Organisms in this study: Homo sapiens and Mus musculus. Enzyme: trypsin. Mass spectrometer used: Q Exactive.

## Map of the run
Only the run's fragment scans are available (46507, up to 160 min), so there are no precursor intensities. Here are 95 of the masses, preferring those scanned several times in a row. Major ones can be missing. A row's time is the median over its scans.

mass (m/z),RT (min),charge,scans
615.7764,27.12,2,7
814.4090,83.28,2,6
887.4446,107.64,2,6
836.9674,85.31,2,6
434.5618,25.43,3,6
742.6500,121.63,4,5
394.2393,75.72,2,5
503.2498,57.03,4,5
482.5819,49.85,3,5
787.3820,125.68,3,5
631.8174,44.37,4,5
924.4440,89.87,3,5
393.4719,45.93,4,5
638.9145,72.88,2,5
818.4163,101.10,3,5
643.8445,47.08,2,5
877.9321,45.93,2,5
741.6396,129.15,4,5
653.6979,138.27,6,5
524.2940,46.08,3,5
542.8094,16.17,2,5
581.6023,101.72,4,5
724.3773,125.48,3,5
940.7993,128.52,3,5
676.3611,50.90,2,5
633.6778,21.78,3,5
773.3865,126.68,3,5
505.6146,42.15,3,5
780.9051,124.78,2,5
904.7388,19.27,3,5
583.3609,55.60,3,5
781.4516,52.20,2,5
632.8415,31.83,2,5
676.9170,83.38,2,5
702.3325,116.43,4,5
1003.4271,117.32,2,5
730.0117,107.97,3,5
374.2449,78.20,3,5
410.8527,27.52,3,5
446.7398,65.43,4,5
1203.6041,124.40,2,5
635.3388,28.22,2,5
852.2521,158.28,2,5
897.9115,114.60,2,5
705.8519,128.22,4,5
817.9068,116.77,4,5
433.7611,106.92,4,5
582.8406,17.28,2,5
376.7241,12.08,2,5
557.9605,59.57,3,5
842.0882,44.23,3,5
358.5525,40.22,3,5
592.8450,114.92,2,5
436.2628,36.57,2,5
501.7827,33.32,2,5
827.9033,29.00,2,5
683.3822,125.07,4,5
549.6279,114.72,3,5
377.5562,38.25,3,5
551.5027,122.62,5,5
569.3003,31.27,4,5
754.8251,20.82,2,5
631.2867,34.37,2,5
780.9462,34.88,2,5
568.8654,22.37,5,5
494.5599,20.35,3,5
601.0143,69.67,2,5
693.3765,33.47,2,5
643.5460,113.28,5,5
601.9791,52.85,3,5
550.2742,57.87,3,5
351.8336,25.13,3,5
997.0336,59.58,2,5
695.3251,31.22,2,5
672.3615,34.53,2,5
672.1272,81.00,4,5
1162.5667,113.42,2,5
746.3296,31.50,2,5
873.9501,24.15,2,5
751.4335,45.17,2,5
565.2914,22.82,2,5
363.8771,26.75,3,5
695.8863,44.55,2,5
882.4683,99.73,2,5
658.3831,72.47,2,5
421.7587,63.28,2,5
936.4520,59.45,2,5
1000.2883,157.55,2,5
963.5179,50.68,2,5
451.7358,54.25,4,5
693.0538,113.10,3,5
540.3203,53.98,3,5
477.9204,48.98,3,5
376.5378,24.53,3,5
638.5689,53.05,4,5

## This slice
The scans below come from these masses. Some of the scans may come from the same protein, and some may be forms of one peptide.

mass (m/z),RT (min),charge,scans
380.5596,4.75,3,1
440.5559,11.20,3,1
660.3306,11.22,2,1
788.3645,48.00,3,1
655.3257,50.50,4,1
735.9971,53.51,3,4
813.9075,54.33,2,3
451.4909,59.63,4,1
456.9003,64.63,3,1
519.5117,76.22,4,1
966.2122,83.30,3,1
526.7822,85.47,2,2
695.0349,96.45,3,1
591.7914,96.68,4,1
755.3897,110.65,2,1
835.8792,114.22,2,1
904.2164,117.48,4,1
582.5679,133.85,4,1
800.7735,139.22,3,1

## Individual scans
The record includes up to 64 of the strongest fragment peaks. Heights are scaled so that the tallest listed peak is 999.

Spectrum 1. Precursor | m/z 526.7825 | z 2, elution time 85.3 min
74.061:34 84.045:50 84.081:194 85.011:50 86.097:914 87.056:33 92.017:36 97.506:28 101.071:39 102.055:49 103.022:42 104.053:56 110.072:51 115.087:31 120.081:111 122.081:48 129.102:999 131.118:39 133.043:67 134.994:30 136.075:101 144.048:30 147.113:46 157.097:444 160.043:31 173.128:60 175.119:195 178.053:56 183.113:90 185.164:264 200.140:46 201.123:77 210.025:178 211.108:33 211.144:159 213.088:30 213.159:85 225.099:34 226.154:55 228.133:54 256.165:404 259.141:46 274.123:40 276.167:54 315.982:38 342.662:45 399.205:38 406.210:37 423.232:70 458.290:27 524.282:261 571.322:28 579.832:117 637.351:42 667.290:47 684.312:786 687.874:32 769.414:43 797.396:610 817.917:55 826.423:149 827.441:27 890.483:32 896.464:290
Plausible peptides:
1. GVVLC(cam)TFTR, probability 99%
Source protein: Small ribosomal subunit protein uS12m (MRPS12, O15235)
Peak identities:
a2	129.102
immonium L/I	86.097
y5	684.312
y6	797.396
b2	157.097
b3	256.165
y7	896.464
int(VL-CO)	185.164
y4	524.282
y1	175.119
immonium F	120.081
int(VL)	213.159
y3	423.232
immonium C(cam)	133.043
y2	276.167
y5-NH3	667.290
y2-NH3	259.141
y5^2+	342.662
int(LC(cam))	274.123
y6^2+	399.205
y3-NH3	406.210
immonium T	74.061

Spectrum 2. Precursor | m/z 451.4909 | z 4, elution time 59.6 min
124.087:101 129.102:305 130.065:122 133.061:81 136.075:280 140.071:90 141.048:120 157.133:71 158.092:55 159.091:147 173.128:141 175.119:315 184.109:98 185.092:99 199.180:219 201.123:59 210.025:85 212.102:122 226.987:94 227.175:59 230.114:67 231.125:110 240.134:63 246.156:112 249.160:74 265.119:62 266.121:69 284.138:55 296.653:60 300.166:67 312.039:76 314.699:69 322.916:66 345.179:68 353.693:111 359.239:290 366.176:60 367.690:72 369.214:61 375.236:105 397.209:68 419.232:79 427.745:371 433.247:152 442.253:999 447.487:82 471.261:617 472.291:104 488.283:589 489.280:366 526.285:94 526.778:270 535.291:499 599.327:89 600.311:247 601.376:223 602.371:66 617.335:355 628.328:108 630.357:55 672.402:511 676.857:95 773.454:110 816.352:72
Plausible peptides:
1. GKHQPWQSPERPLSR, probability 99%
Source protein: Zinc phosphodiesterase ELAC protein 2 (ELAC2, Q9BQ52)
Peak identities:
y8^2+	471.261
y9^2+	535.291
y7^2+	427.745
y1	175.119
y9-NH3^2+	526.778
immonium W	159.091
y10^2+	628.328
y3	375.236
y4	472.291
y11^2+	676.857
y9-H2O^2+	526.285
y7-NH3^2+	419.232
b6^2+	367.690
y5^2+	314.699
y1-NH3	158.092
Looks chimeric with: QTALELAR (2+), giving b2 230.114, y2 246.156, y3 359.239, y4 488.283, y6 672.402, y7 773.454

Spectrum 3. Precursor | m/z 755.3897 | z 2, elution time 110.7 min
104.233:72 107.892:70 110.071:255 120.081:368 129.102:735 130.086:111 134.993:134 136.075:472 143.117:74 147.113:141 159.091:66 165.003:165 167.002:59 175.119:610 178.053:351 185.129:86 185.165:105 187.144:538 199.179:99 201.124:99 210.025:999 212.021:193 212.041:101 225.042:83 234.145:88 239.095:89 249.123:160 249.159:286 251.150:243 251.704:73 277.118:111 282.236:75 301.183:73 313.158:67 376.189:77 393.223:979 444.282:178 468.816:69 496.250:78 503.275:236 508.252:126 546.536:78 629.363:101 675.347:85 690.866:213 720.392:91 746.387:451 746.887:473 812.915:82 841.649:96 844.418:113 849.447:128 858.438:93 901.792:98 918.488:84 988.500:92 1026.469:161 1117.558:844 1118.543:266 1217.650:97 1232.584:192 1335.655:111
Plausible peptides:
1. EFVEREVIDFAR, probability 99%
Source protein: Large ribosomal subunit protein mL43 (MRPL43, Q8N983)
Peak identities:
y3	393.223
b9	1117.558
y1	175.119
prec-H2O^2+ isotope	746.887
prec-H2O^2+	746.387
immonium F	120.081
y8^2+	503.275
y11^2+	690.866
a2	249.123
y7	849.447
y4	508.252
b2	277.118
b11	1335.655
y6	720.392
b3	376.189

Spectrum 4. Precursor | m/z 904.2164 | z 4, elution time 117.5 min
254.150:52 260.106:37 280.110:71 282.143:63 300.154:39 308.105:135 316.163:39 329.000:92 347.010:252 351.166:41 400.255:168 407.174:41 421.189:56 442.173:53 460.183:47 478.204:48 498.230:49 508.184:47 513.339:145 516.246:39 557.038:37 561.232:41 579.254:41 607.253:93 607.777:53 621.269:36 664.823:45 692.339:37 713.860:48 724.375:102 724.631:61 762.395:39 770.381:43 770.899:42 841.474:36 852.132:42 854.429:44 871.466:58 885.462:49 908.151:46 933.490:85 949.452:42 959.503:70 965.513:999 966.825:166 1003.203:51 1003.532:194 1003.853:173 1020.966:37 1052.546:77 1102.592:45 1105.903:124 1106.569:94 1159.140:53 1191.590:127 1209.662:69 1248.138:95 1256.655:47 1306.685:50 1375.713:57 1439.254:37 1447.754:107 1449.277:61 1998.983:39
Plausible peptides:
1. EAVC(cam)FIPGEGHTLQEHQIVLVEGGRTQDLPGVK, probability 90%
Source protein: Small ribosomal subunit protein uS12m (MRPS12, O15235)
Peak identities:
y27^3+	965.513
y4	400.255
y5	513.339
y27^2+	1447.754
b5	607.253
b3-H2O	282.143
int(C(cam)FI)	421.189
b4-H2O	442.173
int(PGV)	254.150
y28^3+	1003.203
int(PGEGH)	478.204
b4	460.183
y12	1256.655
y23^3+	852.132
int(PGEGHT)	579.254
int(VC(cam)F)	407.174
b3	300.154
y27-NH3^2+	1439.254

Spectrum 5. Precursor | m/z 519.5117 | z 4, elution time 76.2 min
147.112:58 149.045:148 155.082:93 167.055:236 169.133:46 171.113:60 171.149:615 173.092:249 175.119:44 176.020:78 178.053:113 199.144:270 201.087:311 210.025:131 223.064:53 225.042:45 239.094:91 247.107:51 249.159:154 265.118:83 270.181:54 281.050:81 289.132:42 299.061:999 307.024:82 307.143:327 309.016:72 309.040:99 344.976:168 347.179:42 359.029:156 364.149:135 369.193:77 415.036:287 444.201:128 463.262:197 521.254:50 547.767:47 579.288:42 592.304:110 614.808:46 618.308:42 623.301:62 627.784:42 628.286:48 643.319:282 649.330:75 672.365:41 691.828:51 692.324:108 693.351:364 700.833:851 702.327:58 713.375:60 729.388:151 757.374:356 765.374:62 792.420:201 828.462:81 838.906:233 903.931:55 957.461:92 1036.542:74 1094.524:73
Plausible peptides:
1. VVAEYLN(deam)GAVREESIHC(cam)K, probability 99%
Source protein: Large ribosomal subunit protein mL43 (MRPL43, Q8N983)
Peak identities:
y12^2+	700.833
a2	171.149
y13^2+	757.374
y2	307.143
y11^2+	643.319
b2	199.144
y14^2+	838.906
int(AEY)	364.149
y3	444.201
y12-NH3^2+	692.324
y1	147.112
b3	270.181
y12-H2O^2+	691.828
y10^2+	614.808
y9^2+	579.288
y2-H2O	289.132

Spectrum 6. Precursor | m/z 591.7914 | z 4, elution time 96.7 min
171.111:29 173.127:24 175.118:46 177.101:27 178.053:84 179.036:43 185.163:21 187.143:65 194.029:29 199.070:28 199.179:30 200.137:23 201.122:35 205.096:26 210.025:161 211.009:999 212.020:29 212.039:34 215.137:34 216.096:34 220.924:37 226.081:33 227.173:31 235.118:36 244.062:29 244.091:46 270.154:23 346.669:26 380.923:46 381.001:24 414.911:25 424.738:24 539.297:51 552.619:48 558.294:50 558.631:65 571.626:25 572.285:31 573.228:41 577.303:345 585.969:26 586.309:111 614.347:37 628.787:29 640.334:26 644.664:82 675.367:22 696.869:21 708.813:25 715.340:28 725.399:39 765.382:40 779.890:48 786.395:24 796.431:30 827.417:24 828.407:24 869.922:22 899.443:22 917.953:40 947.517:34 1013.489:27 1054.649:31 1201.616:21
Plausible peptides:
1. FGPDTQHLVLNENCASVHNLR, probability 90%
Source protein: Zinc phosphodiesterase ELAC protein 2 (ELAC2, Q9BQ52)
Peak identities:
y4	539.297
y1	175.118
y6	725.399
y7	796.431
y11^2+	628.787
a2	177.101
y9	1013.489
b2	205.096
y4^2+	270.154
y8	899.443

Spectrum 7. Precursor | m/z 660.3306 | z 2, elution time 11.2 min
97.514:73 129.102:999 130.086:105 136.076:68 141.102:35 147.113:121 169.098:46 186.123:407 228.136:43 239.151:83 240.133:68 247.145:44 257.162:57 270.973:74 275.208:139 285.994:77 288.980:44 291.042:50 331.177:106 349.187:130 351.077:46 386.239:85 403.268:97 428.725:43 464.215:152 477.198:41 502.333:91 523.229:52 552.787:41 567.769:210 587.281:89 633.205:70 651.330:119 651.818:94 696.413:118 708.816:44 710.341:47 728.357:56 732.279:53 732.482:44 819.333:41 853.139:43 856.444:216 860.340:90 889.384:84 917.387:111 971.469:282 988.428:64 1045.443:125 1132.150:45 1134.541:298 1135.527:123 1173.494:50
Plausible peptides:
1. GKYDC(cam)GHVQKK, probability 99%
Source protein: Small ribosomal subunit protein uS12m (MRPS12, O15235)
Peak identities:
y1-H2O	129.102
b2	186.123
y9	1134.541
y8	971.469
y7	856.444
y9^2+	567.769
b4	464.215
y2	275.208
b3	349.187
b9	1045.443
y1	147.113
prec-H2O^2+	651.330
y6	696.413
b8	917.387
b3-H2O	331.177
y1-NH3	130.086
y3	403.268
prec-NH3^2+	651.818
y4	502.333
b10^2+	587.281
y3-NH3	386.239
immonium Y	136.076
int(QK)	257.162
b9^2+	523.229
b2-NH3	169.098
int(VQ)	228.136
y7^2+	428.725

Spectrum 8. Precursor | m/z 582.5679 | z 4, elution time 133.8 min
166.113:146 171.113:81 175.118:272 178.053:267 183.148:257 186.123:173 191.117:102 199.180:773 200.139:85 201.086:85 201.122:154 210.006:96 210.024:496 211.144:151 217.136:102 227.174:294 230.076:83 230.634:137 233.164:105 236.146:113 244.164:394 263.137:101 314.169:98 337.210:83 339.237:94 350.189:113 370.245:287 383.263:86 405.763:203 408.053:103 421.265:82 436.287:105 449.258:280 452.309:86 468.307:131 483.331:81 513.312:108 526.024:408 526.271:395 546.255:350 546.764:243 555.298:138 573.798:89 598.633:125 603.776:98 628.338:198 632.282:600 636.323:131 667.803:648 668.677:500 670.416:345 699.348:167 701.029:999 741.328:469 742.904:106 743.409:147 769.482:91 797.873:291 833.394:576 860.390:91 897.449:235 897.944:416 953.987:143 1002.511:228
Plausible peptides:
1. LIPPLKALFAGDIEEMEERR, probability 99%
Source protein: Zinc phosphodiesterase ELAC protein 2 (ELAC2, Q9BQ52)
Peak identities:
y18^3+	701.029
a2	199.180
y11^2+	667.803
y10^2+	632.282
y14^2+	833.394
y17^3+	668.677
y12^2+	741.328
y15^2+ isotope	897.944
y18^4+	526.024
y18^4+ isotope	526.271
y8^2+	546.255
b2	227.174
y13^2+	797.873
y1	175.118
int(IP-CO)	183.148
y15^2+	897.449
y17^2+	1002.511
int(IP)	211.144
y2^2+	166.113
y16^2+	953.987
y3^2+	230.634
y16^3+	636.323
y15^3+	598.633
int(PPLK)	436.287
y9^2+	603.776
int(PLK)	339.237
int(KA)	200.139

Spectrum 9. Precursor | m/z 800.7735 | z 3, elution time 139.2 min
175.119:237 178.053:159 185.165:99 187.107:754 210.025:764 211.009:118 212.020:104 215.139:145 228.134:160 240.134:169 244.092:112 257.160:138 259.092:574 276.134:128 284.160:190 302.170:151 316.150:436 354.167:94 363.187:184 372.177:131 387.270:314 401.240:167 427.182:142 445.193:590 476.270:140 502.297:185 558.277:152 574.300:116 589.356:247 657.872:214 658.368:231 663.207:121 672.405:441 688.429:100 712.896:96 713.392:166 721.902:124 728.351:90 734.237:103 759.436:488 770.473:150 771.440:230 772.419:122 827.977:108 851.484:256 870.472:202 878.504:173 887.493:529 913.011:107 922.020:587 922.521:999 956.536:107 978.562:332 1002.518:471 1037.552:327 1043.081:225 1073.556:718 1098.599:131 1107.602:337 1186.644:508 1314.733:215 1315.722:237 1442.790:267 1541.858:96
Plausible peptides:
1. SVEEISTLVQKLADQSGLDVIR, probability 99%
Source protein: Large ribosomal subunit protein mL43 (MRPL43, Q8N983)
Peak identities:
b2	187.107
y10	1073.556
b4	445.193
y17^2+	922.020
int(EE)	259.092
y8	887.493
y11	1186.644
y7	759.436
y9	1002.518
y6	672.405
b3	316.150
y20^2+	1107.602
y18^2+	978.562
y3	387.270
y13	1442.790
y1	175.119
y12^2+ isotope	658.368
y14^2+	771.440
y19^2+	1043.081
y12	1314.733
y12^2+	657.872
y8-NH3	870.472
int(IST-H2O)	284.160
y4	502.297
y16^2+	878.504
int(STLV)	401.240
y13-NH3^2+	713.392
int(VQ)	228.134
b5	558.277
int(IST)	302.170
int(TL)	215.139
b4-H2O	427.182
int(QK)	257.160
y20-H2O^2+	1098.599
int(EEI)	372.177
y13^2+	721.902
int(DQ)	244.092
y15^2+	827.977
y17-H2O^2+	913.011
y14	1541.858
y13-H2O^2+	712.896
int(EEI-H2O)	354.167
b7-H2O	728.351
Looks chimeric with: C(cam)EFQDAYVLLSEK (2+), giving y3 363.187, y4 476.270, y5 589.356, y7 851.484, y8 922.521, y9 1037.552

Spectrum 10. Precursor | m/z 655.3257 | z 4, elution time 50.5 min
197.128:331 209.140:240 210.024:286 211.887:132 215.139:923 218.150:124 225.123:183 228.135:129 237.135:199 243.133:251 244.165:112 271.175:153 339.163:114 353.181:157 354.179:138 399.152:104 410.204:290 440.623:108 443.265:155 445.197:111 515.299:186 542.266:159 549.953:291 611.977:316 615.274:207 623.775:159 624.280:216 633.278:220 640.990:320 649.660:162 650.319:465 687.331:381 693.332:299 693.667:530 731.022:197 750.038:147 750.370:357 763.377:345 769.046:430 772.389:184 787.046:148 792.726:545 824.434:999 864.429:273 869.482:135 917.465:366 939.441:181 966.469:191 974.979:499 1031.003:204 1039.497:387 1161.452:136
Plausible peptides:
1. ELAGGLEDGEPQQKRAHTEEPQAK, probability 90%
Source protein: Zinc phosphodiesterase ELAC protein 2 (ELAC2, Q9BQ52)
Peak identities:
y14^2+	824.434
a2	215.139
y22^3+	792.726
y18^3+ isotope	693.667
y17^2+	974.979
y17^3+	650.319
y21^3+	769.046
y18^2+	1039.497
y16^2+	917.465
y20^3+ isotope	750.370
y16^3+	611.977
y18^3+	693.332
y14^3+	549.953
b5-H2O	410.204
b2	243.133
y18-NH3^2+	1031.003
y19^3+	731.022
y17-NH3^2+	966.469
b2-H2O	225.123
y8	939.441
b4-H2O	353.181
y4	443.265
y20^3+	750.038
int(PQQ)	354.179
int(GGL)	228.135
y2	218.150
int(DGEP)	399.152

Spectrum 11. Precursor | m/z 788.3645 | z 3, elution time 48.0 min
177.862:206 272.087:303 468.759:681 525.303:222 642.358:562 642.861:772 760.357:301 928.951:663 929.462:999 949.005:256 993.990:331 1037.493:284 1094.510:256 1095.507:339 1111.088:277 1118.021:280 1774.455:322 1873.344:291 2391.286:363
Plausible peptides:
1. SSDSESNENEPHLPHGVSQRR as its M+1 isotope, probability 85%
Source protein: Zinc phosphodiesterase ELAC protein 2 (ELAC2, Q9BQ52)
Peak identities:
y11^2+ isotope	642.861
y8^2+	468.759
y16^2+	928.951
y11^2+	642.358
b3-H2O	272.087
y19^2+	1094.510
y9^2+	525.303

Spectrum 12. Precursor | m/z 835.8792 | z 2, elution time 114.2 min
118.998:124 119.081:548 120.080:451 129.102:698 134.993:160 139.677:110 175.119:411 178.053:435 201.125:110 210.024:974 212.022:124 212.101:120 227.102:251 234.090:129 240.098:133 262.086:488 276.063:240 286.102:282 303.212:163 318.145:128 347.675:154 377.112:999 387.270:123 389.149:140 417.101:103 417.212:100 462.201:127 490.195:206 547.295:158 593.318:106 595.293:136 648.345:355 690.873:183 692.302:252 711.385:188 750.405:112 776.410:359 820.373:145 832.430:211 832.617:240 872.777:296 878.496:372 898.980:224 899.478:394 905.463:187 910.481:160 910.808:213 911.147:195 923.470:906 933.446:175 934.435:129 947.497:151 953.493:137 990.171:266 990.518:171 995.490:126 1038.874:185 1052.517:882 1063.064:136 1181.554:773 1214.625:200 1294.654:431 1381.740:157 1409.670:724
Plausible peptides:
1. TC(cam)DLEEFQTC(cam)LVR, probability 99%
Source protein: Zinc phosphodiesterase ELAC protein 2 (ELAC2, Q9BQ52)
Peak identities:
b3	377.112
y7	923.470
y8	1052.517
y9	1181.554
y11	1409.670
b2	262.086
immonium F	120.080
y10	1294.654
y1	175.119
y6	776.410
y5	648.345
int(C(cam)D)	276.063
b4	490.195
y7-H2O	905.463
y4	547.295
int(C(cam)DL)	389.149
a2	234.090
a4	462.201
y3	387.270

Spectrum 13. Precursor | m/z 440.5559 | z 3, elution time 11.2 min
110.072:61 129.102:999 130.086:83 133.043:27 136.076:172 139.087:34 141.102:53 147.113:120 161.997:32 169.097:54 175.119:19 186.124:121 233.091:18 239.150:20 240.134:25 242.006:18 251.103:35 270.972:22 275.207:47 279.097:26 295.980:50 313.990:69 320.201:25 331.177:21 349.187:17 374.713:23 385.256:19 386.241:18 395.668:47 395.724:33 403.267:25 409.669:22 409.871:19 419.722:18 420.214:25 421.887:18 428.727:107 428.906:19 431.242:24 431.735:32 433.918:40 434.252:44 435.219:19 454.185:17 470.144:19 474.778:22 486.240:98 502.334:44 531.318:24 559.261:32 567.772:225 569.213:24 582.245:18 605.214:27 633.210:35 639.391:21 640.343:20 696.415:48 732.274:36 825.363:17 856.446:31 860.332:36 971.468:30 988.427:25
Same neutral mass as scan 7, in a different charge state and at about the same time. The peaks in common include that scan's y2, y3, y4, y6, y7, y7^2+, y8 and y9^2+.
Plausible peptides:
1. GKYDC(cam)GHVQKK, probability 99%
Source protein: Small ribosomal subunit protein uS12m (MRPS12, O15235)
Peak identities:
y1-H2O	129.102
y9^2+	567.772
immonium Y	136.076
b2	186.124
y1	147.113
y7^2+	428.727
y8^2+	486.240
y1-NH3	130.086
immonium H	110.072
b2-NH3	169.097
y6	696.415
y2	275.207
y4	502.334
int(YD-CO)	251.103
y9-NH3^2+	559.261
y7	856.446
y8	971.468
immonium C(cam)	133.043
int(YD)	279.097
y7-NH3^2+	420.214
y3	403.267
y5^2+	320.201
b7^2+	409.669
y5	639.391
b3-H2O	331.177
y3-H2O	385.256
int(DC(cam)GH)	470.144
y3-NH3	386.241
b3	349.187
int(C(cam)GHV)	454.185

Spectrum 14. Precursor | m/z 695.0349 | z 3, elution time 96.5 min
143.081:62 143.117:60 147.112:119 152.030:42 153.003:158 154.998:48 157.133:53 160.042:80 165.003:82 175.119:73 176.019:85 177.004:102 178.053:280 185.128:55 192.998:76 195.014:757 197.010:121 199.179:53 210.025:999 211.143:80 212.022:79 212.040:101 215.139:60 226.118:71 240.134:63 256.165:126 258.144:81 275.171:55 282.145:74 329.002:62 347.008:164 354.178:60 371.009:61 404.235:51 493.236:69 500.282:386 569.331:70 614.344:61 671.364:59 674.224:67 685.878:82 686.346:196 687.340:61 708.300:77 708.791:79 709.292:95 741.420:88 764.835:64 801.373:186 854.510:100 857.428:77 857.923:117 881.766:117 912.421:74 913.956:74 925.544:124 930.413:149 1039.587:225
Plausible peptides:
1. AALLSRELAGGLEDGEPQQK as its M+1 isotope, probability 99%
Source protein: Zinc phosphodiesterase ELAC protein 2 (ELAC2, Q9BQ52)
Peak identities:
y4	500.282
b11	1039.587
y6	686.346
y7	801.373
y8	930.413
b3	256.165
b9	925.544
y1	147.112
y16^2+ isotope	857.923
b8	854.510
b7	741.420
y2-NH3	258.144
y16^2+	857.428
y17^2+	913.956
b2	143.081
int(PQQ)	354.178
y2	275.171

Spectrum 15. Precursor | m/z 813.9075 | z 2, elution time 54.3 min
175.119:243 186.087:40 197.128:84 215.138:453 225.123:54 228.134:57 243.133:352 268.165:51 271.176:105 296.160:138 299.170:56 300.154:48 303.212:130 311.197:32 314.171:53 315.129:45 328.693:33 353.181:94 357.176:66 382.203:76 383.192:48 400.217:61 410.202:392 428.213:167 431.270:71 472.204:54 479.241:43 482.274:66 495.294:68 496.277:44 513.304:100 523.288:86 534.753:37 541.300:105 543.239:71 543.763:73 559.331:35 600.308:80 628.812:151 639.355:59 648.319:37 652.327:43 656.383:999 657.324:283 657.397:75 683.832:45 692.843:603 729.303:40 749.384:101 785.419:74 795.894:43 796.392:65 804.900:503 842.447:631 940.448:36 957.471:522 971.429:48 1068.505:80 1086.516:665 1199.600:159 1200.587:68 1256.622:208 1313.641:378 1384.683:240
Against scan 10, this peptide measures about 991.47 Da lighter. Shared peaks include scan 10's b2. Shifted by that mass, divided by the ion's charge: that scan's y17^2+ to 479.241 (y8^2+ here), y18^2+ to 543.763 (y9^2+ here).
Plausible peptides:
1. ELAGGLEDGEPQQKR, probability 99%
Source protein: Zinc phosphodiesterase ELAC protein 2 (ELAC2, Q9BQ52)
Peak identities:
y5	656.383
y9	1086.516
y7	842.447
y13^2+	692.843
y8	957.471
prec-H2O^2+	804.900
a2	215.138
b5-H2O	410.202
y12	1313.641
b2	243.133
y12^2+	657.324
y1	175.119
y13	1384.683
y11	1256.622
b5	428.213
y10	1199.600
y11^2+	628.812
b3-H2O	296.160
y2	303.212
b6	541.300
y14^2+	749.384
a6	513.304
b4-H2O	353.181
b6-H2O	523.288
y10^2+	600.308
y6	785.419
y9^2+	543.763
y3	431.270
int(GGLE)	357.176
int(PQQK)	482.274
a5	400.217
y5-NH3	639.355
int(GGL)	228.134
int(LAGG)	299.170
b2-H2O	225.123
b3	314.171
int(GLE)	300.154
b10	971.429
y13-H2O^2+	683.832
y8^2+	479.241
b7-H2O	652.327
int(AGG)	186.087
y12-H2O^2+	648.319
y9-H2O^2+	534.753
y8-NH3	940.448
y4	559.331

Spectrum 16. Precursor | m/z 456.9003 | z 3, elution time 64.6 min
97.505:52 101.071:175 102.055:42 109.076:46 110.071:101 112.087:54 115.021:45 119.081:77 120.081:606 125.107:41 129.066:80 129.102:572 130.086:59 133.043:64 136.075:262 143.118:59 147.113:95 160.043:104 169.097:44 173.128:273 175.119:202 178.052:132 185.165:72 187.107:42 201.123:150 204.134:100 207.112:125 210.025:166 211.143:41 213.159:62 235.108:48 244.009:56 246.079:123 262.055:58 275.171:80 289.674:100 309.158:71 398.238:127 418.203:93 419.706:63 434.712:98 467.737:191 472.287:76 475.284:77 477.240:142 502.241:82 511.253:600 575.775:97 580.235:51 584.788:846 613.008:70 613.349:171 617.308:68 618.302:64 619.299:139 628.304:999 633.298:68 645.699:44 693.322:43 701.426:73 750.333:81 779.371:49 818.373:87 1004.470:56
Plausible peptides:
1. LSFSVSRDGASSR, probability 99%
Source protein: Large ribosomal subunit protein mL43 (MRPL43, Q8N983)
Peak identities:
y12^2+	628.304
y11^2+	584.788
immonium F	120.081
y10^2+	511.253
a2	173.128
y1	175.119
y9^2+	467.737
int(GA-CO)	101.071
b2	201.123
y5	477.240
y12-H2O^2+	619.299
int(SF-CO)	207.112
y8^2+	418.203
y8-NH3	818.373
b10-NH3^2+	502.241
int(GA)	129.066
y10-NH3	1004.470
immonium R-NH3	112.087
int(SF)	235.108
int(SV-H2O)	169.097
int(SV)	187.107

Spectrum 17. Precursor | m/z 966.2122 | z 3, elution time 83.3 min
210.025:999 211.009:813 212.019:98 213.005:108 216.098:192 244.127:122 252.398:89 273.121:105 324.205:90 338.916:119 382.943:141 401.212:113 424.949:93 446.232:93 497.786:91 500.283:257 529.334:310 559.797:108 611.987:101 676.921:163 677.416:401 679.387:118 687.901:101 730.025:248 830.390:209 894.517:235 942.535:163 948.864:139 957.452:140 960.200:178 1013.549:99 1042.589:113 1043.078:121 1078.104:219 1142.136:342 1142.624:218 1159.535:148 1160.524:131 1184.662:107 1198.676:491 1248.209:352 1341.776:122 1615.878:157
Plausible peptides:
1. SQGKVLQATVVAVGSGGKGKSGEIEPVSVK, probability 90%
Source protein: 10 kDa heat shock protein, mitochondrial (Hspe1, Q64433, Mus musculus)
Peak identities:
y5	529.334
b5	500.283
y28^3+	894.517
y24^2+	1142.624
b2	216.098
prec-H2O^3+	960.200
y17	1615.878
int(VGS)	244.127
y22^2+	1043.078
y13^2+	679.387
b4	401.212
b25^2+	1184.662
b3	273.121
b10-H2O^2+	497.786

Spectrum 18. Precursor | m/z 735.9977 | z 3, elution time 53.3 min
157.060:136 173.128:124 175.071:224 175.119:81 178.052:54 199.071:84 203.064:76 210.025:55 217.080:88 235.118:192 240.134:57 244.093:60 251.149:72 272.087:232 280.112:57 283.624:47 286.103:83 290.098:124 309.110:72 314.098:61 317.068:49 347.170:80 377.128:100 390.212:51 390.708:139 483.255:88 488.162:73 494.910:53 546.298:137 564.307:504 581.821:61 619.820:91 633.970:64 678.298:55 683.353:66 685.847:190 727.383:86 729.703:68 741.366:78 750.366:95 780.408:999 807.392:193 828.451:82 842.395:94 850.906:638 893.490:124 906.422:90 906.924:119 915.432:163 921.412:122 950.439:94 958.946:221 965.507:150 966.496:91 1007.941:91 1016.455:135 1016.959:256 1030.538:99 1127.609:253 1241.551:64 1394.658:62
Plausible peptides:
1. SSDSESNENEPHLPHGVSQR, probability 99%
Source protein: Zinc phosphodiesterase ELAC protein 2 (ELAC2, Q9BQ52)
Peak identities:
y7	780.408
y15^2+	850.906
y10^2+	564.307
y10	1127.609
b3-H2O	272.087
b2	175.071
y17^2+	958.946
y14^2+	807.392
int(PH)	235.118
y12^2+	685.847
y16^2+	915.432
y7^2+	390.708
y5	546.298
b2-H2O	157.060
b3	290.098
y8	893.490
y16-NH3^2+	906.924
b4	377.128
y9	1030.538
y13^2+	750.366
y15-NH3^2+	842.395
y17-NH3^2+	950.439
y11-H2O^2+	619.820
y16-H2O^2+	906.422
int(SE)	217.080
int(SE-H2O)	199.071
y1	175.119
y13-H2O^2+	741.366
int(SD)	203.064
b5-H2O	488.162
int(HL)	251.149
y6	683.353
int(NE)	244.093
y3	390.212

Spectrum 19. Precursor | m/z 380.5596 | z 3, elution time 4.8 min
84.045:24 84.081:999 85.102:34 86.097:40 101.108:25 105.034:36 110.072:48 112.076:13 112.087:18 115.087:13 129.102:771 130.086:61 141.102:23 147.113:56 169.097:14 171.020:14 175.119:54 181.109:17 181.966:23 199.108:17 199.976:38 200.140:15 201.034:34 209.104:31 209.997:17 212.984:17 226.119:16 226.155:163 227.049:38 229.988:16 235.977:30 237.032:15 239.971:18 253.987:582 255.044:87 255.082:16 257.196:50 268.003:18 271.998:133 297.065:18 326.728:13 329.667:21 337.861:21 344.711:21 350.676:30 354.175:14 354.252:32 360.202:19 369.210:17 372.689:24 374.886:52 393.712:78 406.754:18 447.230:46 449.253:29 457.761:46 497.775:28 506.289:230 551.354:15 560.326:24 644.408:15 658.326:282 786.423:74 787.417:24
Plausible peptides:
1. KPKKPNSANR, probability 99%
Source protein: Small ribosomal subunit protein uS12m (MRPS12, O15235)
Peak identities:
immonium K-NH3	84.081
y6	658.326
y9^2+	506.289
b2	226.155
y7^2+	393.712
y7	786.423
y1	175.119
prec-NH3^3+	374.886
y8^2+	457.761
y4	447.230
b3	354.252
y8-NH3^2+	449.253
y9-NH3^2+	497.775
a1	101.108
y9^3+	337.861
y6^2+	329.667
y3	360.202
immonium R-NH3	112.087

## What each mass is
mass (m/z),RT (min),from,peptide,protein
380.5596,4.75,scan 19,KPKKPNSANR,MRPS12
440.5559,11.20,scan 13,GKYDC(cam)GHVQKK,MRPS12
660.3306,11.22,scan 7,GKYDC(cam)GHVQKK,MRPS12
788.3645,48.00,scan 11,SSDSESNENEPHLPHGVSQRR as its M+1 isotope,ELAC2
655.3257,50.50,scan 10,ELAGGLEDGEPQQKRAHTEEPQAK,ELAC2
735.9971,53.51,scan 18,SSDSESNENEPHLPHGVSQR,ELAC2
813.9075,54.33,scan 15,ELAGGLEDGEPQQKR,ELAC2
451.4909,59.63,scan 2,GKHQPWQSPERPLSR,ELAC2
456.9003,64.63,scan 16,LSFSVSRDGASSR,MRPL43
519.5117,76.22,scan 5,VVAEYLN(deam)GAVREESIHC(cam)K,MRPL43
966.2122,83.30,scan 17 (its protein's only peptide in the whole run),SQGKVLQATVVAVGSGGKGKSGEIEPVSVK,Hspe1 (rests on one peptide)
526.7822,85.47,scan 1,GVVLC(cam)TFTR,MRPS12
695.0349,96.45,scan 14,AALLSRELAGGLEDGEPQQK as its M+1 isotope,ELAC2
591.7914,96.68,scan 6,FGPDTQHLVLNENCASVHNLR,ELAC2
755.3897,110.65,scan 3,EFVEREVIDFAR,MRPL43
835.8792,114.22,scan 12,TC(cam)DLEEFQTC(cam)LVR,ELAC2
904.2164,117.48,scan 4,EAVC(cam)FIPGEGHTLQEHQIVLVEGGRTQDLPGVK,MRPS12
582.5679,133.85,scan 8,LIPPLKALFAGDIEEMEERR,ELAC2
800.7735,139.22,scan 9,SVEEISTLVQKLADQSGLDVIR,MRPL43

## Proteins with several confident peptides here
- Scans 1, 4, 7, 13 and 19: 4 peptides of Small ribosomal subunit protein uS12m (MRPS12, O15235). These scans cover residues 60-78, 90-122 and 128-138 of its 138 residues.
- Scans 2, 6, 8, 10, 11, 12, 14, 15 and 18: 9 peptides of Zinc phosphodiesterase ELAC protein 2 (ELAC2, Q9BQ52). These scans cover residues 192-206, 212-232, 361-381, 631-643, 763-782 and 792-821 of its 826 residues.
- Scans 3, 5, 9 and 16: 4 peptides of Large ribosomal subunit protein mL43 (MRPL43, Q8N983). These scans cover residues 29-41, 45-56 and 75-114 of its 215 residues.